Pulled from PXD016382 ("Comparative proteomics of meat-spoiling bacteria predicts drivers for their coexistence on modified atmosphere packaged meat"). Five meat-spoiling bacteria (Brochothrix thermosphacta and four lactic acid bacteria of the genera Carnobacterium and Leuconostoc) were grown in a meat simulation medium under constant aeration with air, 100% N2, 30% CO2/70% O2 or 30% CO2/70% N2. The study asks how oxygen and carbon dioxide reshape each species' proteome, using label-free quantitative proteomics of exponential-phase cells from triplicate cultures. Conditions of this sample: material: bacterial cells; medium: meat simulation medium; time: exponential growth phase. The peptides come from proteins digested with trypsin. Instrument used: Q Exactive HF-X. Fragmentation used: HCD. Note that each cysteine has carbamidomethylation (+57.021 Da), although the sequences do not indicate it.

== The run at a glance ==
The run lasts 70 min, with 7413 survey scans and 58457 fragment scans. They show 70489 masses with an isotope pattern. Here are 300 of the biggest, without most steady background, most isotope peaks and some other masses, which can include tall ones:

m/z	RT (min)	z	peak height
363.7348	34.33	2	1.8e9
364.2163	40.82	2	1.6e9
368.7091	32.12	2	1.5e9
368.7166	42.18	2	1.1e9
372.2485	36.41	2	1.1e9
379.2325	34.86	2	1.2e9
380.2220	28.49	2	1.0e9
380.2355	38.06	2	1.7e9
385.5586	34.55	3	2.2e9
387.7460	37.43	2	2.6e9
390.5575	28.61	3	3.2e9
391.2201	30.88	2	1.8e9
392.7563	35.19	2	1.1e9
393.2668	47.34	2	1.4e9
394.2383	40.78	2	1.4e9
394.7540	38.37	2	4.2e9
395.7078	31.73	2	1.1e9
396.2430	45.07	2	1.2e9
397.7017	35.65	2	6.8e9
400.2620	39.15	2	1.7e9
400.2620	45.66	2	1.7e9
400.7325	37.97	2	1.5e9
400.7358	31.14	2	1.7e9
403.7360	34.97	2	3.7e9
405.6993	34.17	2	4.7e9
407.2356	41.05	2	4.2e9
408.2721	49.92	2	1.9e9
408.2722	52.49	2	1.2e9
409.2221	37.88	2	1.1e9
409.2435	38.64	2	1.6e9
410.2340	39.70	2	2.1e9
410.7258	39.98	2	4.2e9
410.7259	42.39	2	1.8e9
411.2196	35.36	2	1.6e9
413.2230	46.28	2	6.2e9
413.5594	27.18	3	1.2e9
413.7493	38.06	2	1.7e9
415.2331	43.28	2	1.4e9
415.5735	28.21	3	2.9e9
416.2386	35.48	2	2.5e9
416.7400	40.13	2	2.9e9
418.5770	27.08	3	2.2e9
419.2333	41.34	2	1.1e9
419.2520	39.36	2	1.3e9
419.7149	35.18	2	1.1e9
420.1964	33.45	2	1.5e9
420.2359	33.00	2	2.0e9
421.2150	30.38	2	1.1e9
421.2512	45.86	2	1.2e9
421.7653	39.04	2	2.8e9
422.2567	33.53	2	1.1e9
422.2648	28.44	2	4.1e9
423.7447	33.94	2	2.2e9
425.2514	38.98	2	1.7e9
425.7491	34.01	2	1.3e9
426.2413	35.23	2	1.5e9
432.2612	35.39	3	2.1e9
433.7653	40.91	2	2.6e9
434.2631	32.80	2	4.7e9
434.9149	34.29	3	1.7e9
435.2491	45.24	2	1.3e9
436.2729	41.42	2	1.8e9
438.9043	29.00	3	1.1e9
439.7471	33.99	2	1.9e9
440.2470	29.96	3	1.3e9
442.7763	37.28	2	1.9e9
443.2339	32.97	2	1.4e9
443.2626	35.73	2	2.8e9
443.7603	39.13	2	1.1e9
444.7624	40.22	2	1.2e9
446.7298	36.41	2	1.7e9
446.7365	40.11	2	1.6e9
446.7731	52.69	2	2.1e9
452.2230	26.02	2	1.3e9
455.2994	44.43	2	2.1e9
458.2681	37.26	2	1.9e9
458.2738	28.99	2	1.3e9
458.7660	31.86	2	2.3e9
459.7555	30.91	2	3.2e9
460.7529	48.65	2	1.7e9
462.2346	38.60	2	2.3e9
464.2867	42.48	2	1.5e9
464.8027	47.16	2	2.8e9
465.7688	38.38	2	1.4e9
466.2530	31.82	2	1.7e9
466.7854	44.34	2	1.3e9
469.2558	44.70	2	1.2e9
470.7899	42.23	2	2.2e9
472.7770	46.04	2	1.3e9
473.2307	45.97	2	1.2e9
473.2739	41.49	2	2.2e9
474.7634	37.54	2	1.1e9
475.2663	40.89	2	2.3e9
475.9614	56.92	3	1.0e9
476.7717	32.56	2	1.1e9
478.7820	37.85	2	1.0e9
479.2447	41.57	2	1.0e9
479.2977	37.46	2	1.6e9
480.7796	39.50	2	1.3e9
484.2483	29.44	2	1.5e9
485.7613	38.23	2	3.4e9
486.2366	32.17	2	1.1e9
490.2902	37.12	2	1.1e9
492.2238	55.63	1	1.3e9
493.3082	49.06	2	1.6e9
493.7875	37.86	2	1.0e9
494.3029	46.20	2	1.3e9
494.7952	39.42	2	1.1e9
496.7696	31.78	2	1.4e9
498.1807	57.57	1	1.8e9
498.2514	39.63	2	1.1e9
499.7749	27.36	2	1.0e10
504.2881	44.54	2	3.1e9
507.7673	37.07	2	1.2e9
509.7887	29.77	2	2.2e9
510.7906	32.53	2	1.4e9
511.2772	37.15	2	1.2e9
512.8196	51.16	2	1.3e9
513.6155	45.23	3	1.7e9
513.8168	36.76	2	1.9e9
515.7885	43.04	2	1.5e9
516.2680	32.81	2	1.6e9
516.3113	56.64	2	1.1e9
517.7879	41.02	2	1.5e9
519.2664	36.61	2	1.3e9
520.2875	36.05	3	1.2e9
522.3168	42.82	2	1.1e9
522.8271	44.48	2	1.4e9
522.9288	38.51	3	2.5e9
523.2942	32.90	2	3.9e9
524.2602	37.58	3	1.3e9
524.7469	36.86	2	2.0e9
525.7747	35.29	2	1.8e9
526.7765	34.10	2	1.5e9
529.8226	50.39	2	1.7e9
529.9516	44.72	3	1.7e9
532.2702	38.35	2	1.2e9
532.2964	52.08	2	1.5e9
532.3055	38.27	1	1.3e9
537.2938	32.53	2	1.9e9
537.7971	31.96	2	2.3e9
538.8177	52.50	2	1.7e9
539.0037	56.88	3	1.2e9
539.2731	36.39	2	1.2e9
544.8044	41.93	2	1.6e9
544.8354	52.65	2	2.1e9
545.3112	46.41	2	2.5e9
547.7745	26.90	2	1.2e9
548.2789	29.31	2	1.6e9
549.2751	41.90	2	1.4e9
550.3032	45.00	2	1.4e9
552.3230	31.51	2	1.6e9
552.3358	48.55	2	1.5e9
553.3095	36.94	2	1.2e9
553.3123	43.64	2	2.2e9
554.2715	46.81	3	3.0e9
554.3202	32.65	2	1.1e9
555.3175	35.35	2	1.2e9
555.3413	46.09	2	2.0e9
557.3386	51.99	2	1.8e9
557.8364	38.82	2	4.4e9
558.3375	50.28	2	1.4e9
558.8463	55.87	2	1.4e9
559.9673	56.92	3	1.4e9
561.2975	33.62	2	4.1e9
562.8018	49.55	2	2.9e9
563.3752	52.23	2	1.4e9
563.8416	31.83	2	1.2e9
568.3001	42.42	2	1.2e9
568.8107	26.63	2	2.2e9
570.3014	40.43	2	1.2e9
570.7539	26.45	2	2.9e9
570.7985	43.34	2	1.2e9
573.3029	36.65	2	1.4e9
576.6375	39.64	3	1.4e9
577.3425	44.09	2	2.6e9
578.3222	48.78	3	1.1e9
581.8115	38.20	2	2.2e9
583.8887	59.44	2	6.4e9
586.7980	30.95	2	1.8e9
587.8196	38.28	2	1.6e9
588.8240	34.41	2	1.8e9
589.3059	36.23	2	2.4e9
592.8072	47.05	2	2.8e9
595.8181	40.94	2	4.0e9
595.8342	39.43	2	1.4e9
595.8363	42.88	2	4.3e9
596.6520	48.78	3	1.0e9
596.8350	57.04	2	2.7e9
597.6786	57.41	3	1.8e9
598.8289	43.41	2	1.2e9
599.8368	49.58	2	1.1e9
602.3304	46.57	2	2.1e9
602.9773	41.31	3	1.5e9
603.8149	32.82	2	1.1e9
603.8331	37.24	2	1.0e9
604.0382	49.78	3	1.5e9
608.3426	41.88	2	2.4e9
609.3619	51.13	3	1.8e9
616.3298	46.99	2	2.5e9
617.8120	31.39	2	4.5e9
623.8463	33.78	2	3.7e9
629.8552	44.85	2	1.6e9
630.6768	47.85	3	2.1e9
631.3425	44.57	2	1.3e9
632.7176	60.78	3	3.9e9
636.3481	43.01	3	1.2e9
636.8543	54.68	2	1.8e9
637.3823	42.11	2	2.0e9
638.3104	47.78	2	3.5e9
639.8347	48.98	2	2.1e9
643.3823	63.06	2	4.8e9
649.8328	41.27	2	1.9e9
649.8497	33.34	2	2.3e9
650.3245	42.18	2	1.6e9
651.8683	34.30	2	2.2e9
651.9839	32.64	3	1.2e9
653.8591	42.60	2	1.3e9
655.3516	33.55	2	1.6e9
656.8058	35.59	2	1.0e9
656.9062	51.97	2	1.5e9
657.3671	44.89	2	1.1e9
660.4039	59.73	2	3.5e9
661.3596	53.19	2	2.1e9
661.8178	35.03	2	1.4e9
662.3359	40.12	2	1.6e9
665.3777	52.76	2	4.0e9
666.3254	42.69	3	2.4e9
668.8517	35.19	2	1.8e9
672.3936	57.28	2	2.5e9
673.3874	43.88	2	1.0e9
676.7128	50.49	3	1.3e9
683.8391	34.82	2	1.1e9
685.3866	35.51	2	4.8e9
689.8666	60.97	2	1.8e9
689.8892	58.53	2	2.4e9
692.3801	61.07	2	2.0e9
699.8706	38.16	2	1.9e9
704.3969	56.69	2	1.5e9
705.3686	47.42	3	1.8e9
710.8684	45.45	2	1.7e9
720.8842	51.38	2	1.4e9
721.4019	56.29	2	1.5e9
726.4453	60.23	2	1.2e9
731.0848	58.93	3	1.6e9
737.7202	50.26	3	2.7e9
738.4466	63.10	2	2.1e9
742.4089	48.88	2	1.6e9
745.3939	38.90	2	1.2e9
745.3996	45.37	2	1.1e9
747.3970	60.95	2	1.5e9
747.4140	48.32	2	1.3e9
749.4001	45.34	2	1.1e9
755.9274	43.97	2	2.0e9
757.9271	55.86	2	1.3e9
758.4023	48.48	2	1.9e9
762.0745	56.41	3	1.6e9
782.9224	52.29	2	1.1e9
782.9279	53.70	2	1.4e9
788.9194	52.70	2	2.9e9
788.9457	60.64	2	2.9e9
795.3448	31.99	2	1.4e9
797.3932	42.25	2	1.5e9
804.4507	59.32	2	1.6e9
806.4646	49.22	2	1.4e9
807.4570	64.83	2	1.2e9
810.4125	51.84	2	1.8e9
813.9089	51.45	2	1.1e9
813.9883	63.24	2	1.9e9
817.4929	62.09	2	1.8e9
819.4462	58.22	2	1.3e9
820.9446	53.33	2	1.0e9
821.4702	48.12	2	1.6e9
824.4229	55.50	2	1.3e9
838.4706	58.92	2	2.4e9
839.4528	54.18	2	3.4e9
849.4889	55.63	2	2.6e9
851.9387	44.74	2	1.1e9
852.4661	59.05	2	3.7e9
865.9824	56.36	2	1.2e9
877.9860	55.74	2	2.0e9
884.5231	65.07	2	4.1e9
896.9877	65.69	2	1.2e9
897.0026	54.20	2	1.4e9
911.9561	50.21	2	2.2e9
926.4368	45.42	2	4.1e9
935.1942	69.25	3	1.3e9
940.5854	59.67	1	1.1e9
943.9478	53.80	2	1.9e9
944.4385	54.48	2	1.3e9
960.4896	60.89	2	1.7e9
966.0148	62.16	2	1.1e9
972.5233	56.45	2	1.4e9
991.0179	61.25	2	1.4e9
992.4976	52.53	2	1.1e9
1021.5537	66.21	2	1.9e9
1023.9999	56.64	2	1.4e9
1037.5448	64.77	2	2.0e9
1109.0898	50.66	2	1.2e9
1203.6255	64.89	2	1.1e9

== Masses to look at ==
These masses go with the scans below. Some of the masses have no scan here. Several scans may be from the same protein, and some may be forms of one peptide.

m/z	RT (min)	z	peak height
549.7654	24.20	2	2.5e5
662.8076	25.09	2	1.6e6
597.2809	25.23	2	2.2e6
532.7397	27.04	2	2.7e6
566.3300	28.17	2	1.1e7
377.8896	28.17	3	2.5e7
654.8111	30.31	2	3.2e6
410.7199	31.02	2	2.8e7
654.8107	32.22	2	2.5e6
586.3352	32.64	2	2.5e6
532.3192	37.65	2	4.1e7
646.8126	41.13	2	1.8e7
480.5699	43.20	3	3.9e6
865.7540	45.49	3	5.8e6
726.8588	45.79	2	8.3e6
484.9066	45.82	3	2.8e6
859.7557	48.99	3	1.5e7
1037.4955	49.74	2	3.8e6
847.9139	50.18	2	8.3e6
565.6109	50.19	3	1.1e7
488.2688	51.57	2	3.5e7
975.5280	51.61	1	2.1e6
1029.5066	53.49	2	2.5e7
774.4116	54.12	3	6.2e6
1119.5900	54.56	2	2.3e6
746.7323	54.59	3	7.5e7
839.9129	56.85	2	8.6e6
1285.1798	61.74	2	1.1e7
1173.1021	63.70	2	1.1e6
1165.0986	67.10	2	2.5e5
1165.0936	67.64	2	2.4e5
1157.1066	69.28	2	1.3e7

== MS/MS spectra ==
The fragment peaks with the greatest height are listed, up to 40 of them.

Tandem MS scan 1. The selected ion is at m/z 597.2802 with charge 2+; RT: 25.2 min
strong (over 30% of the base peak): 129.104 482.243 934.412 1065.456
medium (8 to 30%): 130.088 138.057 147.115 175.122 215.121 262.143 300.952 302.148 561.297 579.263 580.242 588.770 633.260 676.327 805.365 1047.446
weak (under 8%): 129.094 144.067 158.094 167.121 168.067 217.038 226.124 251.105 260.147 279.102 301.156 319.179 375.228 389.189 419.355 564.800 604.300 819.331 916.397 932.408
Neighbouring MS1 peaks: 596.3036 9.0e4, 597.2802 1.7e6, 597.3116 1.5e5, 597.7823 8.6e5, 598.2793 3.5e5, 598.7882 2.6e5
Top hit: KMEEN(deam)GELDK [99%]
Source protein: ABC transporter substrate-binding protein (CNY62_03430, A0A291KJL6)
Annotation: 147.115 -> y1, 262.143 -> y2, 375.228 -> y3, 561.297 -> y5, 676.327 -> y6, 805.365 -> y7, 934.412 -> y8, 1065.456 -> y9, 260.147 -> b2, 389.189 -> b3, 633.260 -> b5, 819.331 -> b7, 932.408 -> b8, 1047.446 -> b9, 129.104 -> y1-H2O, 130.088 -> y1-NH3, 916.397 -> y8-H2O, 588.770 -> parent-NH3²⁺

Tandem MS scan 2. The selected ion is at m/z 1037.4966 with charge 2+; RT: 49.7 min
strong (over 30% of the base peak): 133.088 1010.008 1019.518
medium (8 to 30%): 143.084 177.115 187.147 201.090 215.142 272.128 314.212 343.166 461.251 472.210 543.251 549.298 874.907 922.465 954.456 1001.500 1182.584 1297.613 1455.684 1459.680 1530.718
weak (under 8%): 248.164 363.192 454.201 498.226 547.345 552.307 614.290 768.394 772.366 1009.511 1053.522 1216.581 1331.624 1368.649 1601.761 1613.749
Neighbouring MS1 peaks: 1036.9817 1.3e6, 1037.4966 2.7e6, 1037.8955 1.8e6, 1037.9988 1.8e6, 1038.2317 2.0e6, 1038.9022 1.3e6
Top hit: TLVM(ox)GTSADYPPFESVDTK [90%]
Source protein: ABC transporter substrate-binding protein (CNY62_03430, A0A291KJL6)
Annotation: 248.164 -> y2, 363.192 -> y3, 549.298 -> y5, 922.465 -> y8, 1019.518 -> y9, 1182.584 -> y10, 1297.613 -> y11, 1368.649 -> y12, 1455.684 -> y13, 1613.749 -> y15, 215.142 -> b2, 314.212 -> b3, 461.251 -> b4, 1001.500 -> y9-H2O, 187.147 -> a2
Another precursor seems to contribute: AAEAEAAGADYVGESEYLEK, charge 2, m/z 1036.99; its peaks: 143.084 -> b2, 272.128 -> b3, 343.166 -> b4, 472.210 -> b5, 543.251 -> b6, 552.307 -> y4, 614.290 -> b7, 954.456 -> y8, 1053.522 -> y9, 1331.624 -> y11, 1459.680 -> y13, 1530.718 -> y14, 1601.761 -> y15

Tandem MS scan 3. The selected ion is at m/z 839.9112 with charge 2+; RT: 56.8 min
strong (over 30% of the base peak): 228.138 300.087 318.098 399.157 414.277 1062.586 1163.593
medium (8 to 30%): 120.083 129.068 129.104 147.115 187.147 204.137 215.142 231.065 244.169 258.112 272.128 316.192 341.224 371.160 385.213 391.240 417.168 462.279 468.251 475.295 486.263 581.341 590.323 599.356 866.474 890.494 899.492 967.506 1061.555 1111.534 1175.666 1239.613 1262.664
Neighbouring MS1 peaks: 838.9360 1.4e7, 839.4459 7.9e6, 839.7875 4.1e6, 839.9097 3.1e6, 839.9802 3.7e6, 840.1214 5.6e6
Top hit: DDSVVTGDPMSIAFPK [90%]
Source protein: ABC transporter substrate-binding protein (CNY62_03430, A0A291KJL6)
Annotation: 147.115 -> y1, 244.169 -> y2, 391.240 -> y3, 462.279 -> y4, 890.494 -> y8, 1163.593 -> y11, 1262.664 -> y12, 231.065 -> b2, 318.098 -> b3, 417.168 -> b4, 129.104 -> y1-H2O, 300.087 -> b3-H2O, 399.157 -> b4-H2O, 371.160 -> TGDP internal, 120.083 -> imm(F)

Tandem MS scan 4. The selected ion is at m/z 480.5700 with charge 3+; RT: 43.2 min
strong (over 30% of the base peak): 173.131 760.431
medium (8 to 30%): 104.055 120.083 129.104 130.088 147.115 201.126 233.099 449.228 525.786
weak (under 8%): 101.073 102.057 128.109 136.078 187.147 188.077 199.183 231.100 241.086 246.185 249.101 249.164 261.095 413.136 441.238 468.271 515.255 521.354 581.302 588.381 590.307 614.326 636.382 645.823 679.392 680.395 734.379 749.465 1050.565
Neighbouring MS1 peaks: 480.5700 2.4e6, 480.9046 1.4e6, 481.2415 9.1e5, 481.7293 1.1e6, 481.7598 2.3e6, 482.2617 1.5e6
Top hit: MEEN(deam)GELDKFVK [99%]
Source protein: ABC transporter substrate-binding protein (CNY62_03430, A0A291KJL6)
Annotation: 147.115 -> y1, 246.185 -> y2, 521.354 -> y4, 636.382 -> y5, 749.465 -> y6, 468.271 -> y8²⁺, 1050.565 -> y9, 525.786 -> y9²⁺, 590.307 -> y10²⁺, 261.095 -> b2, 129.104 -> y1-H2O, 130.088 -> y1-NH3, 581.302 -> y10-H2O²⁺, 645.823 -> y11-H2O²⁺, 233.099 -> a2, 102.057 -> imm(E), 104.055 -> imm(M), 120.083 -> imm(F)

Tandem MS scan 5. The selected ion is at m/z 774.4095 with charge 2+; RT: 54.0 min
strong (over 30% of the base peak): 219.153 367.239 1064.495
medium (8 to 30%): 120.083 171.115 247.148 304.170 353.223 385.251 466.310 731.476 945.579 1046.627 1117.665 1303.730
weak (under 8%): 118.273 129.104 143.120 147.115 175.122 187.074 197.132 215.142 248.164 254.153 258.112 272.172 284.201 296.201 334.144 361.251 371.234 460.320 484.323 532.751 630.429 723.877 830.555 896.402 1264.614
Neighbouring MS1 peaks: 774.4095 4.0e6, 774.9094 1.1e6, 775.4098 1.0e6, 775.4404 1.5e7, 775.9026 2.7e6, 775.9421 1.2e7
Top hit: no confident match

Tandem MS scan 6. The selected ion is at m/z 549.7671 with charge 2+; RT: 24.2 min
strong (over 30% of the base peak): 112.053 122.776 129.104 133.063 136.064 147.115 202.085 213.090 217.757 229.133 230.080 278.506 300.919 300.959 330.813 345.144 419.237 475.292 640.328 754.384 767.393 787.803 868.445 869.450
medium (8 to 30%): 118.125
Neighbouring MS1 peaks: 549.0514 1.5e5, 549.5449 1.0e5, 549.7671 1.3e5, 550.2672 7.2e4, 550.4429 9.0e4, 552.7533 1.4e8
Top hit: no reliable match

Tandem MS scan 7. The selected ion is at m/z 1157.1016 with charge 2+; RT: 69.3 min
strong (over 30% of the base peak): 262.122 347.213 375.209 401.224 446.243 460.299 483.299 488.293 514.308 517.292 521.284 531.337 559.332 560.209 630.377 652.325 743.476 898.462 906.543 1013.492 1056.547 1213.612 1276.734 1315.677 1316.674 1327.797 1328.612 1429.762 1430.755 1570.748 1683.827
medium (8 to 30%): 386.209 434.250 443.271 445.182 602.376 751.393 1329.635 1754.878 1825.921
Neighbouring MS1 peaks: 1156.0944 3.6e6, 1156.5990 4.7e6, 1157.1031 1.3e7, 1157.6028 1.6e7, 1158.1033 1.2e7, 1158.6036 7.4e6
Top hit: FGGLIAALNQDSIDFVMSGMVK [99%]
Source protein: ABC transporter substrate-binding protein (CNY62_03430, A0A291KJL6)
Annotation: 434.250 -> y4, 521.284 -> y5, 652.325 -> y6, 751.393 -> y7, 898.462 -> y8, 1013.492 -> y9, 1213.612 -> y11, 1570.748 -> y14, 1683.827 -> y15, 1754.878 -> y16, 1825.921 -> y17, 262.122 -> b3, 375.209 -> b4, 488.293 -> b5, 559.332 -> b6, 347.213 -> a4, 460.299 -> a5, 531.337 -> a6

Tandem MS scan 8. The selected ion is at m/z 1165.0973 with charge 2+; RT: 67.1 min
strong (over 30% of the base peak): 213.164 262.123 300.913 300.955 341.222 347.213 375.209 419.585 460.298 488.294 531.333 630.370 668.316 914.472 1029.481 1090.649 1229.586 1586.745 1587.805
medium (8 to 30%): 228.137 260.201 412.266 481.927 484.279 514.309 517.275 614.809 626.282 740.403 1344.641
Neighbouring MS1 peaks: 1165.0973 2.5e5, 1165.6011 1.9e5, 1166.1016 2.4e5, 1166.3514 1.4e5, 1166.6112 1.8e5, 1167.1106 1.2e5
Top hit: FGGLIAALNQDSIDFVM(ox)SGMVK [50%]; else FGGLIAALNQDSIDFVMSGM(ox)VK [40%]
Source protein: ABC transporter substrate-binding protein (CNY62_03430, A0A291KJL6)
Annotation (top candidate): 668.316 -> y6, 914.472 -> y8, 1029.481 -> y9, 1344.641 -> y12, 1586.745 -> y14, 262.123 -> b3, 375.209 -> b4, 488.294 -> b5, 630.370 -> b7, 347.213 -> a4, 460.298 -> a5, 228.137 -> GGL internal, 341.222 -> GGLI internal

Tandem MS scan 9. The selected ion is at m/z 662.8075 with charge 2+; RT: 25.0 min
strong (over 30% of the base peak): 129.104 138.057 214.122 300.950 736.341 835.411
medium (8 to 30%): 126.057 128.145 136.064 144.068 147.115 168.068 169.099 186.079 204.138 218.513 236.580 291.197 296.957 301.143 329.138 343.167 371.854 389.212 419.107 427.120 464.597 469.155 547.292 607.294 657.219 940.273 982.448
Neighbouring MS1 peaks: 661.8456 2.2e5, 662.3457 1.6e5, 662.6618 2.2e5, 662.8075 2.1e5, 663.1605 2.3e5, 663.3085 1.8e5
Top hit: VNEM(ox)VEAM(ox)AGNK [99%]
Source protein: ABC transporter substrate-binding protein (CNY62_03430, A0A291KJL6)
Annotation: 147.115 -> y1, 607.294 -> y6, 736.341 -> y7, 835.411 -> y8, 982.448 -> y9, 214.122 -> b2, 343.167 -> b3, 129.104 -> y1-H2O

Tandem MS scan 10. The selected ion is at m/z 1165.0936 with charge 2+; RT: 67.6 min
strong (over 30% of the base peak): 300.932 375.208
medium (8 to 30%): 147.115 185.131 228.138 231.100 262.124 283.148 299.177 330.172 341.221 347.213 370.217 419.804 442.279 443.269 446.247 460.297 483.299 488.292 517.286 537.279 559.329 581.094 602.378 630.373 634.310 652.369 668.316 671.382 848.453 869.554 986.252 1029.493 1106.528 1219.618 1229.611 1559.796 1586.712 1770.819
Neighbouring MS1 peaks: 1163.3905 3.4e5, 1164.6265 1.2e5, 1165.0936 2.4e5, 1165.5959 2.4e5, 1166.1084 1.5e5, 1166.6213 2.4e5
Against scan 7, this peptide measures about 15.98 Da heavier. Recurring here: scan 7's b3, b4, b5 and b6. Shifted by that mass: that scan's y5 to 537.279, y6 to 668.316, y9 to 1029.493, y11 to 1229.611, y14 to 1586.712.
Top hit: FGGLIAALNQDSIDFVMSGM(ox)VK [90%]
Source protein: ABC transporter substrate-binding protein (CNY62_03430, A0A291KJL6)
Annotation: 147.115 -> y1, 537.279 -> y5, 668.316 -> y6, 1029.493 -> y9, 1229.611 -> y11, 1586.712 -> y14, 262.124 -> b3, 375.208 -> b4, 488.292 -> b5, 559.329 -> b6, 630.373 -> b7, 347.213 -> a4, 460.297 -> a5, 602.378 -> a7, 228.138 -> GGL internal, 299.177 -> ALN internal, 341.221 -> GGLI internal, 370.217 -> AALN internal

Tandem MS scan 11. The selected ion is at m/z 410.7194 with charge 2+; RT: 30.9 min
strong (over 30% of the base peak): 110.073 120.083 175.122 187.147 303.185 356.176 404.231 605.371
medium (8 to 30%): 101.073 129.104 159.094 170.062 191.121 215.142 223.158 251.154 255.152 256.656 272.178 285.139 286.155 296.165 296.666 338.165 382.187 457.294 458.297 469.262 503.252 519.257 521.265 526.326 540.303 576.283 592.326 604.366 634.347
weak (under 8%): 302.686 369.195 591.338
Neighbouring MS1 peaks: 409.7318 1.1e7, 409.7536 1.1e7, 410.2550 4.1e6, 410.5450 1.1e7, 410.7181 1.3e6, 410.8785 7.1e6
Top hit: WIETSGK [90%]
Source protein: ABC transporter substrate-binding protein (CNY62_03430, A0A291KJL6)
Annotation: 521.265 -> y5, 634.347 -> y6, 503.252 -> y5-H2O, 272.178 -> a2, 159.094 -> imm(W)

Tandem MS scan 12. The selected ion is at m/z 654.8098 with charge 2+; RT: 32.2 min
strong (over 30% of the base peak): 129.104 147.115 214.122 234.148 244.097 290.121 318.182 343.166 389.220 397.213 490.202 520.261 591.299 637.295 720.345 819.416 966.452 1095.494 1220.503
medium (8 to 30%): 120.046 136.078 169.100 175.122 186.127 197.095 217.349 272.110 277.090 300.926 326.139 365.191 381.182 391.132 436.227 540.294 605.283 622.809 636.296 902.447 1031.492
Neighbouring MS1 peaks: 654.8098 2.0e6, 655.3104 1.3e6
Relative to scan 9, this peptide measures about 16.00 Da lighter. Recurring here: scan 9's b2, b3 and y1. Moved by the same mass: scan 9's y6 to 591.299, y7 to 720.345, y8 to 819.416, y9 to 966.452.
Top hit: VNEM(ox)VEAMAGNK [99%]
Source protein: ABC transporter substrate-binding protein (CNY62_03430, A0A291KJL6)
Annotation: 147.115 -> y1, 318.182 -> y3, 389.220 -> y4, 520.261 -> y5, 591.299 -> y6, 720.345 -> y7, 819.416 -> y8, 966.452 -> y9, 1095.494 -> y10, 214.122 -> b2, 343.166 -> b3, 490.202 -> b4, 129.104 -> y1-H2O, 902.447 -> y9-CH4SO, 1031.492 -> y10-CH4SO, 197.095 -> b2-NH3, 326.139 -> b3-NH3, 186.127 -> a2, 622.809 -> parent-CH4SO²⁺, 244.097 -> NE internal, 277.090 -> EM(ox) internal, 391.132 -> NEM(ox) internal

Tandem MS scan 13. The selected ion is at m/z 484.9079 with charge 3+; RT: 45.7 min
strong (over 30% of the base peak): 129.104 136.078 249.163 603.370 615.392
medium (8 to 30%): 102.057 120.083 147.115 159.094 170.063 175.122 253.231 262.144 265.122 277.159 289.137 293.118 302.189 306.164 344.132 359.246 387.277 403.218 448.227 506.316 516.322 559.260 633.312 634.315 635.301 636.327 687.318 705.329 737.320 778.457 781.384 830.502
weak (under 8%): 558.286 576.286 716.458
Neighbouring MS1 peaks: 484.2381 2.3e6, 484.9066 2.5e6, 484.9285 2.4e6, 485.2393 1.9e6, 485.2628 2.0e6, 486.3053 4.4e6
Top hit: KYPMDIEQWDK [99%]
Source protein: ABC transporter substrate-binding protein (CNY62_03430, A0A291KJL6)
Annotation: 147.115 -> y1, 262.144 -> y2, 448.227 -> y3, 576.286 -> y4, 705.329 -> y5, 635.301 -> b5, 129.104 -> y1-H2O, 559.260 -> y4-NH3, 687.318 -> y5-H2O, 344.132 -> PMD internal, 102.057 -> imm(E), 136.078 -> imm(Y), 159.094 -> imm(W)

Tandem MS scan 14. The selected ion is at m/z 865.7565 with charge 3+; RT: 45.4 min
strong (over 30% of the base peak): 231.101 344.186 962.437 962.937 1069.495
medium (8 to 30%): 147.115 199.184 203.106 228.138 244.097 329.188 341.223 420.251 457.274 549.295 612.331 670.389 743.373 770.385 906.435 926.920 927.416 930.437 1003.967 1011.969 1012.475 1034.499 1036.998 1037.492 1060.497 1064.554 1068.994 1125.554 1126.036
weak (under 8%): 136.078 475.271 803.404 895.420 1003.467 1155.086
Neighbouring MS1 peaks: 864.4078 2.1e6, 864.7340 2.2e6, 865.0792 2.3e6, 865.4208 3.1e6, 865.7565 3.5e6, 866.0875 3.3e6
Top hit: TEIINVAGM(ox)SCQHCVNTIESSVK via the M+2 peak [85%]
Source protein: Copper chaperone (copZ, A0A1D2K511)
Annotation: 147.115 -> y1, 420.251 -> y4, 549.295 -> y5, 926.920 -> y16²⁺, 962.437 -> y17²⁺, 1011.969 -> y18²⁺, 1068.994 -> y19²⁺, 231.101 -> b2, 344.186 -> b3, 457.274 -> b4, 670.389 -> b6, 930.437 -> y17-CH4SO²⁺, 1003.467 -> y18-NH3²⁺, 1036.998 -> y19-CH4SO²⁺, 203.106 -> a2, 228.138 -> IN internal, 329.188 -> NTI internal, 341.223 -> IIN internal, 927.416 -> y16²⁺ isotope, 962.937 -> y17²⁺ isotope, 1003.967 -> y18-NH3²⁺ isotope, 1012.475 -> y18²⁺ isotope, 1037.492 -> y19-CH4SO²⁺ isotope, 1069.495 -> y19²⁺ isotope

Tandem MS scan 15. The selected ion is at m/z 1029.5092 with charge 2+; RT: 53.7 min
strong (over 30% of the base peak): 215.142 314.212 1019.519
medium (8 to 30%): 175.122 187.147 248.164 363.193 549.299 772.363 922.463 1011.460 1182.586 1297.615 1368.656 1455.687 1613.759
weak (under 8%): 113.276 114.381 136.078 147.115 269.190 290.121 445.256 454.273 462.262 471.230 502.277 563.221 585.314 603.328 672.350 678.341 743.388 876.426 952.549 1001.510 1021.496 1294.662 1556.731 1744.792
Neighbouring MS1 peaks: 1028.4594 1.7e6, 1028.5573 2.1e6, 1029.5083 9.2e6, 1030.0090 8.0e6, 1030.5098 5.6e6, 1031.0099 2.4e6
Relative to scan 2, the neutral mass is about 15.97 Da lighter. Shared peaks include that scan's y5, y8, y9, y10, y11, y12, y13 and y15.
Top hit: TLVMGTSADYPPFESVDTK [99%]
Source protein: ABC transporter substrate-binding protein (CNY62_03430, A0A291KJL6)
Annotation: 147.115 -> y1, 248.164 -> y2, 363.193 -> y3, 462.262 -> y4, 549.299 -> y5, 678.341 -> y6, 922.463 -> y8, 1019.519 -> y9, 1182.586 -> y10, 1297.615 -> y11, 1368.656 -> y12, 1455.687 -> y13, 1556.731 -> y14, 1613.759 -> y15, 1744.792 -> y16, 215.142 -> b2, 314.212 -> b3, 445.256 -> b4, 502.277 -> b5, 603.328 -> b6, 876.426 -> b9, 1001.510 -> y9-H2O, 585.314 -> b6-H2O, 672.350 -> b7-H2O, 743.388 -> b8-H2O, 187.147 -> a2, 290.121 -> MGT internal, 471.230 -> PPFE internal, 136.078 -> imm(Y)

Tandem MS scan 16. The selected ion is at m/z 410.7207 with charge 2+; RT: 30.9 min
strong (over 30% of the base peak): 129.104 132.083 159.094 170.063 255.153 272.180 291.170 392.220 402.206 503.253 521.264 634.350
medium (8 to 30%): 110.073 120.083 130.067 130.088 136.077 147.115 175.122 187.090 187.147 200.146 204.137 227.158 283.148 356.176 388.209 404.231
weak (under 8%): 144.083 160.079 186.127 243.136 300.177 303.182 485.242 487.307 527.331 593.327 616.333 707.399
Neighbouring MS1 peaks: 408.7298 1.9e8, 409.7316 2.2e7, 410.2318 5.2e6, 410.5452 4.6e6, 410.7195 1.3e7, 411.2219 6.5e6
Top hit: WIETSGK [99%]
Source protein: ABC transporter substrate-binding protein (CNY62_03430, A0A291KJL6)
Annotation: 147.115 -> y1, 204.137 -> y2, 291.170 -> y3, 392.220 -> y4, 521.264 -> y5, 634.350 -> y6, 300.177 -> b2, 129.104 -> y1-H2O, 130.088 -> y1-NH3, 186.127 -> y2-H2O, 503.253 -> y5-H2O, 616.333 -> y6-H2O, 272.180 -> a2, 402.206 -> parent-NH3²⁺, 243.136 -> IE internal, 159.094 -> imm(W)

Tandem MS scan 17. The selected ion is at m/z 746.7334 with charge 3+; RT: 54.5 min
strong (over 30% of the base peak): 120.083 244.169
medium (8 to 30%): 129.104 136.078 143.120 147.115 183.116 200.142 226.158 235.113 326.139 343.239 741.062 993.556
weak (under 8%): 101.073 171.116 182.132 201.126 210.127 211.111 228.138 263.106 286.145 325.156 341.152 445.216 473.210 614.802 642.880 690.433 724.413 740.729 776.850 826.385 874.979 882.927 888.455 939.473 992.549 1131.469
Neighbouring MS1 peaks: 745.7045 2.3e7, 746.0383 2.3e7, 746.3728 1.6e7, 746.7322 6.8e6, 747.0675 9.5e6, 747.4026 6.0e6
Top hit: QVDFSDVYYTSHQVILVPK [90%]
Source protein: ABC transporter substrate-binding protein (CNY62_03430, A0A291KJL6)
Annotation: 147.115 -> y1, 244.169 -> y2, 343.239 -> y3, 642.880 -> y11²⁺, 724.413 -> y12²⁺, 874.979 -> y15²⁺, 228.138 -> b2, 129.104 -> y1-H2O, 226.158 -> y2-H2O, 210.127 -> b2-H2O, 211.111 -> b2-NH3, 325.156 -> b3-H2O, 326.139 -> b3-NH3, 473.210 -> b4-NH3, 776.850 -> b13-H2O²⁺, 826.385 -> b14-H2O²⁺, 882.927 -> b15-H2O²⁺, 939.473 -> b16-H2O²⁺, 101.073 -> a1, 200.142 -> a2, 740.729 -> parent-H2O³⁺, 741.062 -> parent-NH3³⁺, 235.113 -> FS internal, 263.106 -> DF internal, 120.083 -> imm(F), 136.078 -> imm(Y)

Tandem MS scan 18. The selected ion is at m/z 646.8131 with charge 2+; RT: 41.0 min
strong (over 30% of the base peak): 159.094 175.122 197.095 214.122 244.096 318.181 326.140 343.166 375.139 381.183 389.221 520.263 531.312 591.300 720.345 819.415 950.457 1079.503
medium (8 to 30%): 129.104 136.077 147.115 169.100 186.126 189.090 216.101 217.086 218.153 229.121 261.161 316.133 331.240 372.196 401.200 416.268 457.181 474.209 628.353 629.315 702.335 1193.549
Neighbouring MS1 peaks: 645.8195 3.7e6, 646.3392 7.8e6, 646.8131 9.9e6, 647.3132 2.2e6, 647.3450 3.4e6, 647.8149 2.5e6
Relative to scan 12, the neutral mass is about 15.99 Da lighter. Shared peaks include scan 12's b3, y1, y3, y4, y5, y6, y7 and y8. Shifted by that mass: that scan's b4 to 474.209, y9 to 950.457, y10 to 1079.503.
Top hit: VNEMVEAMAGNK [99%]
Source protein: ABC transporter substrate-binding protein (CNY62_03430, A0A291KJL6)
Annotation: 147.115 -> y1, 261.161 -> y2, 318.181 -> y3, 389.221 -> y4, 520.263 -> y5, 591.300 -> y6, 720.345 -> y7, 819.415 -> y8, 950.457 -> y9, 1079.503 -> y10, 1193.549 -> y11, 214.122 -> b2, 343.166 -> b3, 474.209 -> b4, 129.104 -> y1-H2O, 372.196 -> y4-NH3, 702.335 -> y7-H2O, 197.095 -> b2-NH3, 326.140 -> b3-NH3, 457.181 -> b4-NH3, 186.126 -> a2, 216.101 -> NE-CO internal, 229.121 -> VE internal, 244.096 -> NE internal, 375.139 -> NEM internal

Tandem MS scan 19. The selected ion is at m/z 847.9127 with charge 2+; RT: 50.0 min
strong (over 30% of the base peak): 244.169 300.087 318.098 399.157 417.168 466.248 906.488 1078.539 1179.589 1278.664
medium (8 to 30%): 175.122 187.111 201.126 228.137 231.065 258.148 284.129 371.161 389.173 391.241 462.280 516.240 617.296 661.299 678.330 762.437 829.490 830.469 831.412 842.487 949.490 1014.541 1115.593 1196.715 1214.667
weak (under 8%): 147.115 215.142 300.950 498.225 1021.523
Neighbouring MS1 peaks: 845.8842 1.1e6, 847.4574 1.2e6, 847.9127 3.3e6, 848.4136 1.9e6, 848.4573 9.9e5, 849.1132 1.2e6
Compared with scan 3, the neutral mass is about 16.00 Da heavier. Shared peaks include scan 3's b2, b3, b4, y1, y2, y3 and y4. Shifted by that mass: scan 3's y8 to 906.488, y11 to 1179.589, y12 to 1278.664.
Top hit: DDSVVTGDPM(ox)SIAFPK [99%]
Source protein: ABC transporter substrate-binding protein (CNY62_03430, A0A291KJL6)
Annotation: 147.115 -> y1, 244.169 -> y2, 391.241 -> y3, 462.280 -> y4, 906.488 -> y8, 1021.523 -> y9, 1078.539 -> y10, 1179.589 -> y11, 1278.664 -> y12, 231.065 -> b2, 318.098 -> b3, 417.168 -> b4, 516.240 -> b5, 842.487 -> y8-CH4SO, 1014.541 -> y10-CH4SO, 1115.593 -> y11-CH4SO, 1214.667 -> y12-CH4SO, 300.087 -> b3-H2O, 399.157 -> b4-H2O, 498.225 -> b5-H2O, 389.173 -> a4, 187.111 -> SV internal, 201.126 -> VT internal, 258.148 -> VTG internal, 371.161 -> TGDP internal

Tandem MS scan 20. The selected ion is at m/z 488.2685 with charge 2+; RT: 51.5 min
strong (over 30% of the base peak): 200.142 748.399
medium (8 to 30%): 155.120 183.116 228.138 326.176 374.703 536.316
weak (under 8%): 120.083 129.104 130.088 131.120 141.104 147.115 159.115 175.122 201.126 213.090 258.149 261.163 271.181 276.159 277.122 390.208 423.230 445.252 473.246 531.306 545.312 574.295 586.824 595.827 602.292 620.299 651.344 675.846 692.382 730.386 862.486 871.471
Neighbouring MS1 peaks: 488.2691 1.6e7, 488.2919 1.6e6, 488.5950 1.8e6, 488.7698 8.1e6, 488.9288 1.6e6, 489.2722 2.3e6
Top hit: NIPDLFEK [99%]
Source protein: Alkaline shock protein 23 (CNY62_12520, A0A1D2LB21)
Annotation: 147.115 -> y1, 276.159 -> y2, 423.230 -> y3, 536.316 -> y4, 651.344 -> y5, 326.176 -> y5²⁺, 748.399 -> y6, 374.703 -> y6²⁺, 228.138 -> b2, 129.104 -> y1-H2O, 130.088 -> y1-NH3, 258.149 -> y2-H2O, 730.386 -> y6-H2O, 200.142 -> a2, 213.090 -> PD internal, 261.163 -> LF internal, 277.122 -> FE internal, 390.208 -> LFE internal, 473.246 -> PDLF internal, 602.292 -> PDLFE internal, 120.083 -> imm(F)

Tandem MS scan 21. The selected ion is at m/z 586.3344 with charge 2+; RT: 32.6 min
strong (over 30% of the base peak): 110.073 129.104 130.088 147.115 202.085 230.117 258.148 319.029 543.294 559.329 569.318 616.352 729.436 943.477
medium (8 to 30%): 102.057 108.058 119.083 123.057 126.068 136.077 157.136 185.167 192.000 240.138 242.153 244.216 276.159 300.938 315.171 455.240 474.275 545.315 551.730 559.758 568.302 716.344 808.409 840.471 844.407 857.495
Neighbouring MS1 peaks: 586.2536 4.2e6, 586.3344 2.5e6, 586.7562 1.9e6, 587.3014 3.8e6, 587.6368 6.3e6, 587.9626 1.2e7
Top hit: SNIQLAAAQQK [99%]
Source protein: beta-glucosidase (CNY62_02925, A0A291KE00)
Annotation: 147.115 -> y1, 474.275 -> y4, 545.315 -> y5, 616.352 -> y6, 729.436 -> y7, 857.495 -> y8, 202.085 -> b2, 315.171 -> b3, 129.104 -> y1-H2O, 130.088 -> y1-NH3, 258.148 -> y2-NH3, 840.471 -> y8-NH3

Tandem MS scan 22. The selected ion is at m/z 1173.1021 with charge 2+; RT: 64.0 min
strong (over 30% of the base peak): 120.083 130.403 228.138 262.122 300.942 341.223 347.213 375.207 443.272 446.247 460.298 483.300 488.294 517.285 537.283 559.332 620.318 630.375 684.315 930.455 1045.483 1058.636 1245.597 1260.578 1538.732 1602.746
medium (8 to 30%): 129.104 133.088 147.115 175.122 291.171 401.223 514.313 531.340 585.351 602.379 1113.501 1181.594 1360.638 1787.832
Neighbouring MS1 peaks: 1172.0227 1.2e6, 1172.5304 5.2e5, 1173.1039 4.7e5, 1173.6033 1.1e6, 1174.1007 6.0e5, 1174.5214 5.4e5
Compared with scan 10, this peptide measures about 16.02 Da heavier. Recurring here: that scan's b3, b4, b5, b6, b7, y1 and y5. Moved by the same mass: scan 10's y14 to 1602.746.
Top hit: FGGLIAALNQDSIDFVM(ox)SGM(ox)VK [99%]
Source protein: ABC transporter substrate-binding protein (CNY62_03430, A0A291KJL6)
Annotation: 147.115 -> y1, 537.283 -> y5, 684.315 -> y6, 930.455 -> y8, 1045.483 -> y9, 1245.597 -> y11, 1360.638 -> y12, 1602.746 -> y14, 262.122 -> b3, 375.207 -> b4, 488.294 -> b5, 559.332 -> b6, 630.375 -> b7, 129.104 -> y1-H2O, 620.318 -> y6-CH4SO, 1538.732 -> y14-CH4SO, 347.213 -> a4, 460.298 -> a5, 531.340 -> a6, 602.379 -> a7, 228.138 -> GGL internal, 341.223 -> GGLI internal, 120.083 -> imm(F)

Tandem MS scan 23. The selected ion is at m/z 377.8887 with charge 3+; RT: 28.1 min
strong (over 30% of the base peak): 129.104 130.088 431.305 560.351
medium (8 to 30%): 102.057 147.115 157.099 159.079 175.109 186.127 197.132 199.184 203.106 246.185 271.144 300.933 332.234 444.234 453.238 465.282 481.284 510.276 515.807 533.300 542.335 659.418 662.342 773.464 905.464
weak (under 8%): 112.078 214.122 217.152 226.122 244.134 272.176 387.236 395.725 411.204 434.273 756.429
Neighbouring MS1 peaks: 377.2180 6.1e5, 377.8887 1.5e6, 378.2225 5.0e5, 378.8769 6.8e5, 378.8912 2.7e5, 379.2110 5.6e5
Top hit: TTGVNVEVGKK [99%]
Source protein: Alkaline shock protein 23 (CNY62_12520, A0A1D2LB21)
Annotation: 147.115 -> y1, 332.234 -> y3, 431.305 -> y4, 560.351 -> y5, 659.418 -> y6, 773.464 -> y7, 387.236 -> y7²⁺, 465.282 -> y9²⁺, 515.807 -> y10²⁺, 203.106 -> b2, 129.104 -> y1-H2O, 130.088 -> y1-NH3, 542.335 -> y5-H2O, 175.109 -> a2, 157.099 -> GV internal, 159.079 -> TG internal, 186.127 -> GK internal, 214.122 -> VN internal, 271.144 -> GVN internal, 102.057 -> imm(E)

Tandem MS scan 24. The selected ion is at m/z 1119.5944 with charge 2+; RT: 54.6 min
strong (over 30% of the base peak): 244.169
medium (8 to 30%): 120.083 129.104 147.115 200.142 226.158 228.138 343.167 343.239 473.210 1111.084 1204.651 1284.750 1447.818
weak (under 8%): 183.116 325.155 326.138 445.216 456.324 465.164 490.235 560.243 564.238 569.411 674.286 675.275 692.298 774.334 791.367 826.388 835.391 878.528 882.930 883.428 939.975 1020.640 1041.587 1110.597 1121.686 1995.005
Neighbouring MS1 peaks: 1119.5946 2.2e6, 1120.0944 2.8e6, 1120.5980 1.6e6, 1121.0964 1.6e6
Same neutral mass as scan 17, at another charge and at about the same time. The peaks in common include scan 17's b2, y1, y2 and y3.
Top hit: QVDFSDVYYTSHQVILVPK [99%]
Source protein: ABC transporter substrate-binding protein (CNY62_03430, A0A291KJL6)
Annotation: 147.115 -> y1, 244.169 -> y2, 343.239 -> y3, 456.324 -> y4, 569.411 -> y5, 1020.640 -> y9, 1121.686 -> y10, 1284.750 -> y11, 1447.818 -> y12, 228.138 -> b2, 343.167 -> b3, 490.235 -> b4, 692.298 -> b6, 791.367 -> b7, 835.391 -> b14²⁺, 1995.005 -> b17, 129.104 -> y1-H2O, 226.158 -> y2-H2O, 325.155 -> b3-H2O, 326.138 -> b3-NH3, 473.210 -> b4-NH3, 560.243 -> b5-NH3, 674.286 -> b6-H2O, 675.275 -> b6-NH3, 774.334 -> b7-NH3, 826.388 -> b14-H2O²⁺, 882.930 -> b15-H2O²⁺, 883.428 -> b15-NH3²⁺, 200.142 -> a2, 1110.597 -> parent-H2O²⁺, 1111.084 -> parent-NH3²⁺, 120.083 -> imm(F)

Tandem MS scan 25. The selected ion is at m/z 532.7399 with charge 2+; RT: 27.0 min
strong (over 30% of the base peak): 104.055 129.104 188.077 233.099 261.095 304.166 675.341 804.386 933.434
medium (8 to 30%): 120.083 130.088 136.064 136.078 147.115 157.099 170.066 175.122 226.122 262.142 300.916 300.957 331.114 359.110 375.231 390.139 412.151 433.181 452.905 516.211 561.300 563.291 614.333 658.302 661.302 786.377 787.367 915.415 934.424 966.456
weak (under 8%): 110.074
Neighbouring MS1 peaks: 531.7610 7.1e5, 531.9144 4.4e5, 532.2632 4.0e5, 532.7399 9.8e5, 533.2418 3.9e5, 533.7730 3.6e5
Compared with scan 1, this peptide measures about 129.08 Da lighter. The peaks in common include scan 1's y1, y2, y3 and y5.
Top hit: MEENGELDK [99%]
Source protein: ABC transporter substrate-binding protein (CNY62_03430, A0A291KJL6)
Annotation: 147.115 -> y1, 262.142 -> y2, 375.231 -> y3, 561.300 -> y5, 675.341 -> y6, 804.386 -> y7, 933.434 -> y8, 261.095 -> b2, 390.139 -> b3, 129.104 -> y1-H2O, 130.088 -> y1-NH3, 786.377 -> y7-H2O, 915.415 -> y8-H2O, 233.099 -> a2, 104.055 -> imm(M)

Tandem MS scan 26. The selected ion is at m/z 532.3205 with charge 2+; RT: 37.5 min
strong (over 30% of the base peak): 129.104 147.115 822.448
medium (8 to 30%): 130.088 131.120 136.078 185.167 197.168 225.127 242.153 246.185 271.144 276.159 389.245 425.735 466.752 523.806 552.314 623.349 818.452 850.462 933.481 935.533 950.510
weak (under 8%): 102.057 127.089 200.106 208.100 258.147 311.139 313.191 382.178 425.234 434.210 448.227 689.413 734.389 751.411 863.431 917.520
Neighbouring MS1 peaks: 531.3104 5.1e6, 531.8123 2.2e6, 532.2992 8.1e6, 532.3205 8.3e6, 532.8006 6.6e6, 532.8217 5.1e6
Top hit: KLGYNLEVK [99%]
Source protein: ABC transporter substrate-binding protein (CNY62_03430, A0A291KJL6)
Annotation: 147.115 -> y1, 246.185 -> y2, 822.448 -> y7, 935.533 -> y8, 689.413 -> b6, 818.452 -> b7, 917.520 -> b8, 129.104 -> y1-H2O, 130.088 -> y1-NH3, 523.806 -> parent-NH3²⁺, 448.227 -> LGYN internal, 102.057 -> imm(E), 136.078 -> imm(Y)
Another precursor seems to contribute: IQAQAYLEK, charge 2, m/z 532.30; its peaks: 242.153 -> b2, 276.159 -> y2, 313.191 -> b3, 389.245 -> y3, 552.314 -> y4, 623.349 -> y5, 751.411 -> y6, 950.510 -> y8

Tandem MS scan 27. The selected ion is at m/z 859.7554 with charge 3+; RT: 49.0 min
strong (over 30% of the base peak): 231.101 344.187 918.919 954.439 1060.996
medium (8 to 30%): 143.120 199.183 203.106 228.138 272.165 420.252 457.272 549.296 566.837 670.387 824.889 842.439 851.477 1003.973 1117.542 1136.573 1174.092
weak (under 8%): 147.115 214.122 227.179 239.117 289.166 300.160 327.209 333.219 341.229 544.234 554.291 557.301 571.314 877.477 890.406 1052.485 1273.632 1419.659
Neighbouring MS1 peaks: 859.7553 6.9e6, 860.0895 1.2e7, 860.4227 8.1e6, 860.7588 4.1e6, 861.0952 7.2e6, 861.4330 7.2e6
Top hit: TEIINVAGMSCQHCVNTIESSVK [99%]
Source protein: Copper chaperone (copZ, A0A1D2K511)
Annotation: 147.115 -> y1, 333.219 -> y3, 420.252 -> y4, 549.296 -> y5, 877.477 -> y8, 1136.573 -> y10, 1273.632 -> y11, 824.889 -> y14²⁺, 890.406 -> y15²⁺, 918.919 -> y16²⁺, 954.439 -> y17²⁺, 1003.973 -> y18²⁺, 1060.996 -> y19²⁺, 1117.542 -> y20²⁺, 1174.092 -> y21²⁺, 231.101 -> b2, 344.187 -> b3, 457.272 -> b4, 571.314 -> b5, 670.387 -> b6, 1052.485 -> y19-NH3²⁺, 554.291 -> b5-NH3, 203.106 -> a2, 199.183 -> II-CO internal, 214.122 -> NV internal, 227.179 -> II internal, 228.138 -> IN internal, 327.209 -> INV internal

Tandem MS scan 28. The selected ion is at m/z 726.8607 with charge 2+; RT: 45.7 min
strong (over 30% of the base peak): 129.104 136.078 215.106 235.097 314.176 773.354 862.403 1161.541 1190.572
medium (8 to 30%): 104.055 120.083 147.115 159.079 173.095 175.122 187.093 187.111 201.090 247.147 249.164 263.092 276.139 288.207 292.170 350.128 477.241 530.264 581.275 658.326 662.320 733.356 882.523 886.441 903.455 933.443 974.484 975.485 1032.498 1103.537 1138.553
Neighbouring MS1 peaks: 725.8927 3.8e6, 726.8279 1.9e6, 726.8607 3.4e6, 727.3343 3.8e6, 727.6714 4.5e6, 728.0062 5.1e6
Top hit: DVVYIEAEESAAR via the M+1 peak [90%]
Source protein: Isoleucine--tRNA ligase (ileS, A0A1D2JR27)
Annotation: 175.122 -> y1, 662.320 -> y6, 733.356 -> y7, 862.403 -> y8, 975.485 -> y9, 1138.553 -> y10, 215.106 -> b2, 314.176 -> b3, 477.241 -> b4, 187.111 -> a2, 136.078 -> imm(Y)
Another precursor seems to contribute: MMSAEDEEIELR, charge 2, m/z 726.83; its peaks: 263.092 -> b2, 288.207 -> y2, 350.128 -> b3, 903.455 -> y7, 1032.498 -> y8, 1103.537 -> y9, 1190.572 -> y10

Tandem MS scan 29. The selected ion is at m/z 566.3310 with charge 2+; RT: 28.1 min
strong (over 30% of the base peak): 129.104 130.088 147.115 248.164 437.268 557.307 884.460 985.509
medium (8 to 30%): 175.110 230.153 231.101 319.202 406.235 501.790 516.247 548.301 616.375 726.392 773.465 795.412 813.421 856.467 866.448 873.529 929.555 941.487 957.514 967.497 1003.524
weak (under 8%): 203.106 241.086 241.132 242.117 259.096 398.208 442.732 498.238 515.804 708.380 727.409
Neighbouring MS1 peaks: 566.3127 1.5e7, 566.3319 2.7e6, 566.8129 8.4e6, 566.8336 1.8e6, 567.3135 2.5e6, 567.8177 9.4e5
Same neutral mass as scan 23, in a different charge state and at about the same time. The peaks in common include that scan's b2, y1, y7 and y10²⁺.
Top hit: TTGVNVEVGKK [90%]
Source protein: Alkaline shock protein 23 (CNY62_12520, A0A1D2LB21)
Annotation: 147.115 -> y1, 773.465 -> y7, 929.555 -> y9, 515.804 -> y10²⁺, 203.106 -> b2, 129.104 -> y1-H2O, 130.088 -> y1-NH3, 242.117 -> b3-H2O, 175.110 -> a2

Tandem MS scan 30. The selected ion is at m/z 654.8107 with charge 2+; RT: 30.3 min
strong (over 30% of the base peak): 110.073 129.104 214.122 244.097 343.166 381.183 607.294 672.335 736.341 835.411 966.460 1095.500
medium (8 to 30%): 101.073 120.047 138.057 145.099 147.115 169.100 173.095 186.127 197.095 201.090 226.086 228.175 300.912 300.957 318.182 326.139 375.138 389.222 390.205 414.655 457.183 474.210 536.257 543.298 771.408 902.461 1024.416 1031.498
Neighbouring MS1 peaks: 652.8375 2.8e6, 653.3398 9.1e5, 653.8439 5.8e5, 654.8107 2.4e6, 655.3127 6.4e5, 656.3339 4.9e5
Same precursor as scan 12, but 2 min earlier. A modification may sit on another residue here, which would move the fragments between the two sites. The peaks in common include that scan's b2, b3, y1, y3, y4, y9 and y10.
Top hit: VNEMVEAM(ox)AGNK [99%]
Source protein: ABC transporter substrate-binding protein (CNY62_03430, A0A291KJL6)
Annotation: 147.115 -> y1, 318.182 -> y3, 389.222 -> y4, 536.257 -> y5, 607.294 -> y6, 736.341 -> y7, 835.411 -> y8, 966.460 -> y9, 1095.500 -> y10, 214.122 -> b2, 343.166 -> b3, 474.210 -> b4, 129.104 -> y1-H2O, 543.298 -> y6-CH4SO, 771.408 -> y8-CH4SO, 1031.498 -> y10-CH4SO, 197.095 -> b2-NH3, 326.139 -> b3-NH3, 457.183 -> b4-NH3, 186.127 -> a2, 173.095 -> EA-CO internal, 201.090 -> EA internal, 226.086 -> NE-H2O internal, 244.097 -> NE internal, 375.138 -> NEM internal

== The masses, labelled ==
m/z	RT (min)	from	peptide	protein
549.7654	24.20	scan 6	unknown	-
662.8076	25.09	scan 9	VNEM(ox)VEAM(ox)AGNK	ABC transporter substrate-binding protein (A0A291KJL6)
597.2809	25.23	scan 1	KMEEN(deam)GELDK	ABC transporter substrate-binding protein (A0A291KJL6)
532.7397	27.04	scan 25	MEENGELDK	ABC transporter substrate-binding protein (A0A291KJL6)
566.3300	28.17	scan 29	TTGVNVEVGKK	Alkaline shock protein 23 (A0A1D2LB21)
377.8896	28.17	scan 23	TTGVNVEVGKK	Alkaline shock protein 23 (A0A1D2LB21)
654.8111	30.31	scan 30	VNEMVEAM(ox)AGNK	ABC transporter substrate-binding protein (A0A291KJL6)
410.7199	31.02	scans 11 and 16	WIETSGK	ABC transporter substrate-binding protein (A0A291KJL6)
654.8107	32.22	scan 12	VNEM(ox)VEAMAGNK	ABC transporter substrate-binding protein (A0A291KJL6)
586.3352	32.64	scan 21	SNIQLAAAQQK	beta-glucosidase (A0A291KE00)
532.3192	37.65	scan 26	KLGYNLEVK	ABC transporter substrate-binding protein (A0A291KJL6)
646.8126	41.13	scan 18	VNEMVEAMAGNK	ABC transporter substrate-binding protein (A0A291KJL6)
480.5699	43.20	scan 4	MEEN(deam)GELDKFVK	ABC transporter substrate-binding protein (A0A291KJL6)
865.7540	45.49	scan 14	TEIINVAGM(ox)SCQHCVNTIESSVK via the M+2 peak	copZ
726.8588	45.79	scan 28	DVVYIEAEESAAR via the M+1 peak	ileS
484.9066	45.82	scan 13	KYPMDIEQWDK	ABC transporter substrate-binding protein (A0A291KJL6)
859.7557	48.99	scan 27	TEIINVAGMSCQHCVNTIESSVK	copZ
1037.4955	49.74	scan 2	TLVM(ox)GTSADYPPFESVDTK	ABC transporter substrate-binding protein (A0A291KJL6)
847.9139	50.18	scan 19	DDSVVTGDPM(ox)SIAFPK	ABC transporter substrate-binding protein (A0A291KJL6)
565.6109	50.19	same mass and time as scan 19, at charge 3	DDSVVTGDPM(ox)SIAFPK	ABC transporter substrate-binding protein (A0A291KJL6)
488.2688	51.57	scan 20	NIPDLFEK	Alkaline shock protein 23 (A0A1D2LB21)
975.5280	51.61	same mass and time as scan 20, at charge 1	NIPDLFEK	Alkaline shock protein 23 (A0A1D2LB21)
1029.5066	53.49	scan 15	TLVMGTSADYPPFESVDTK	ABC transporter substrate-binding protein (A0A291KJL6)
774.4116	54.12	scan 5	unknown	-
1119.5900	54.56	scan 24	QVDFSDVYYTSHQVILVPK	ABC transporter substrate-binding protein (A0A291KJL6)
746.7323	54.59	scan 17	QVDFSDVYYTSHQVILVPK	ABC transporter substrate-binding protein (A0A291KJL6)
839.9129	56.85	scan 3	DDSVVTGDPMSIAFPK	ABC transporter substrate-binding protein (A0A291KJL6)
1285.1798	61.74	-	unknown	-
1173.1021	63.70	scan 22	FGGLIAALNQDSIDFVM(ox)SGM(ox)VK	ABC transporter substrate-binding protein (A0A291KJL6)
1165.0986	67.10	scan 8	FGGLIAALNQDSIDFVM(ox)SGMVK (site uncertain)	ABC transporter substrate-binding protein (A0A291KJL6)
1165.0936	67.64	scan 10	FGGLIAALNQDSIDFVMSGM(ox)VK	ABC transporter substrate-binding protein (A0A291KJL6)
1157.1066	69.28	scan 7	FGGLIAALNQDSIDFVMSGMVK	ABC transporter substrate-binding protein (A0A291KJL6)

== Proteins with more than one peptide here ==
- Scans 1, 2, 3, 4, 7, 8, 9, 10, 11, 12, 13, 15, 16, 17, 18, 19, 22, 24, 25, 26 and 30: 11 peptides of ABC transporter substrate-binding protein (CNY62_03430, A0A291KJL6). These scans cover residues 38-56, 74-82, 86-107, 114-132, 165-187, 215-230, 244-256 and 258-264 of its 264 residues.
- Scans 20, 23 and 29: 2 peptides of Alkaline shock protein 23 (CNY62_12520, A0A1D2LB21). These scans cover residues 66-76 and 91-98 of its 181 residues.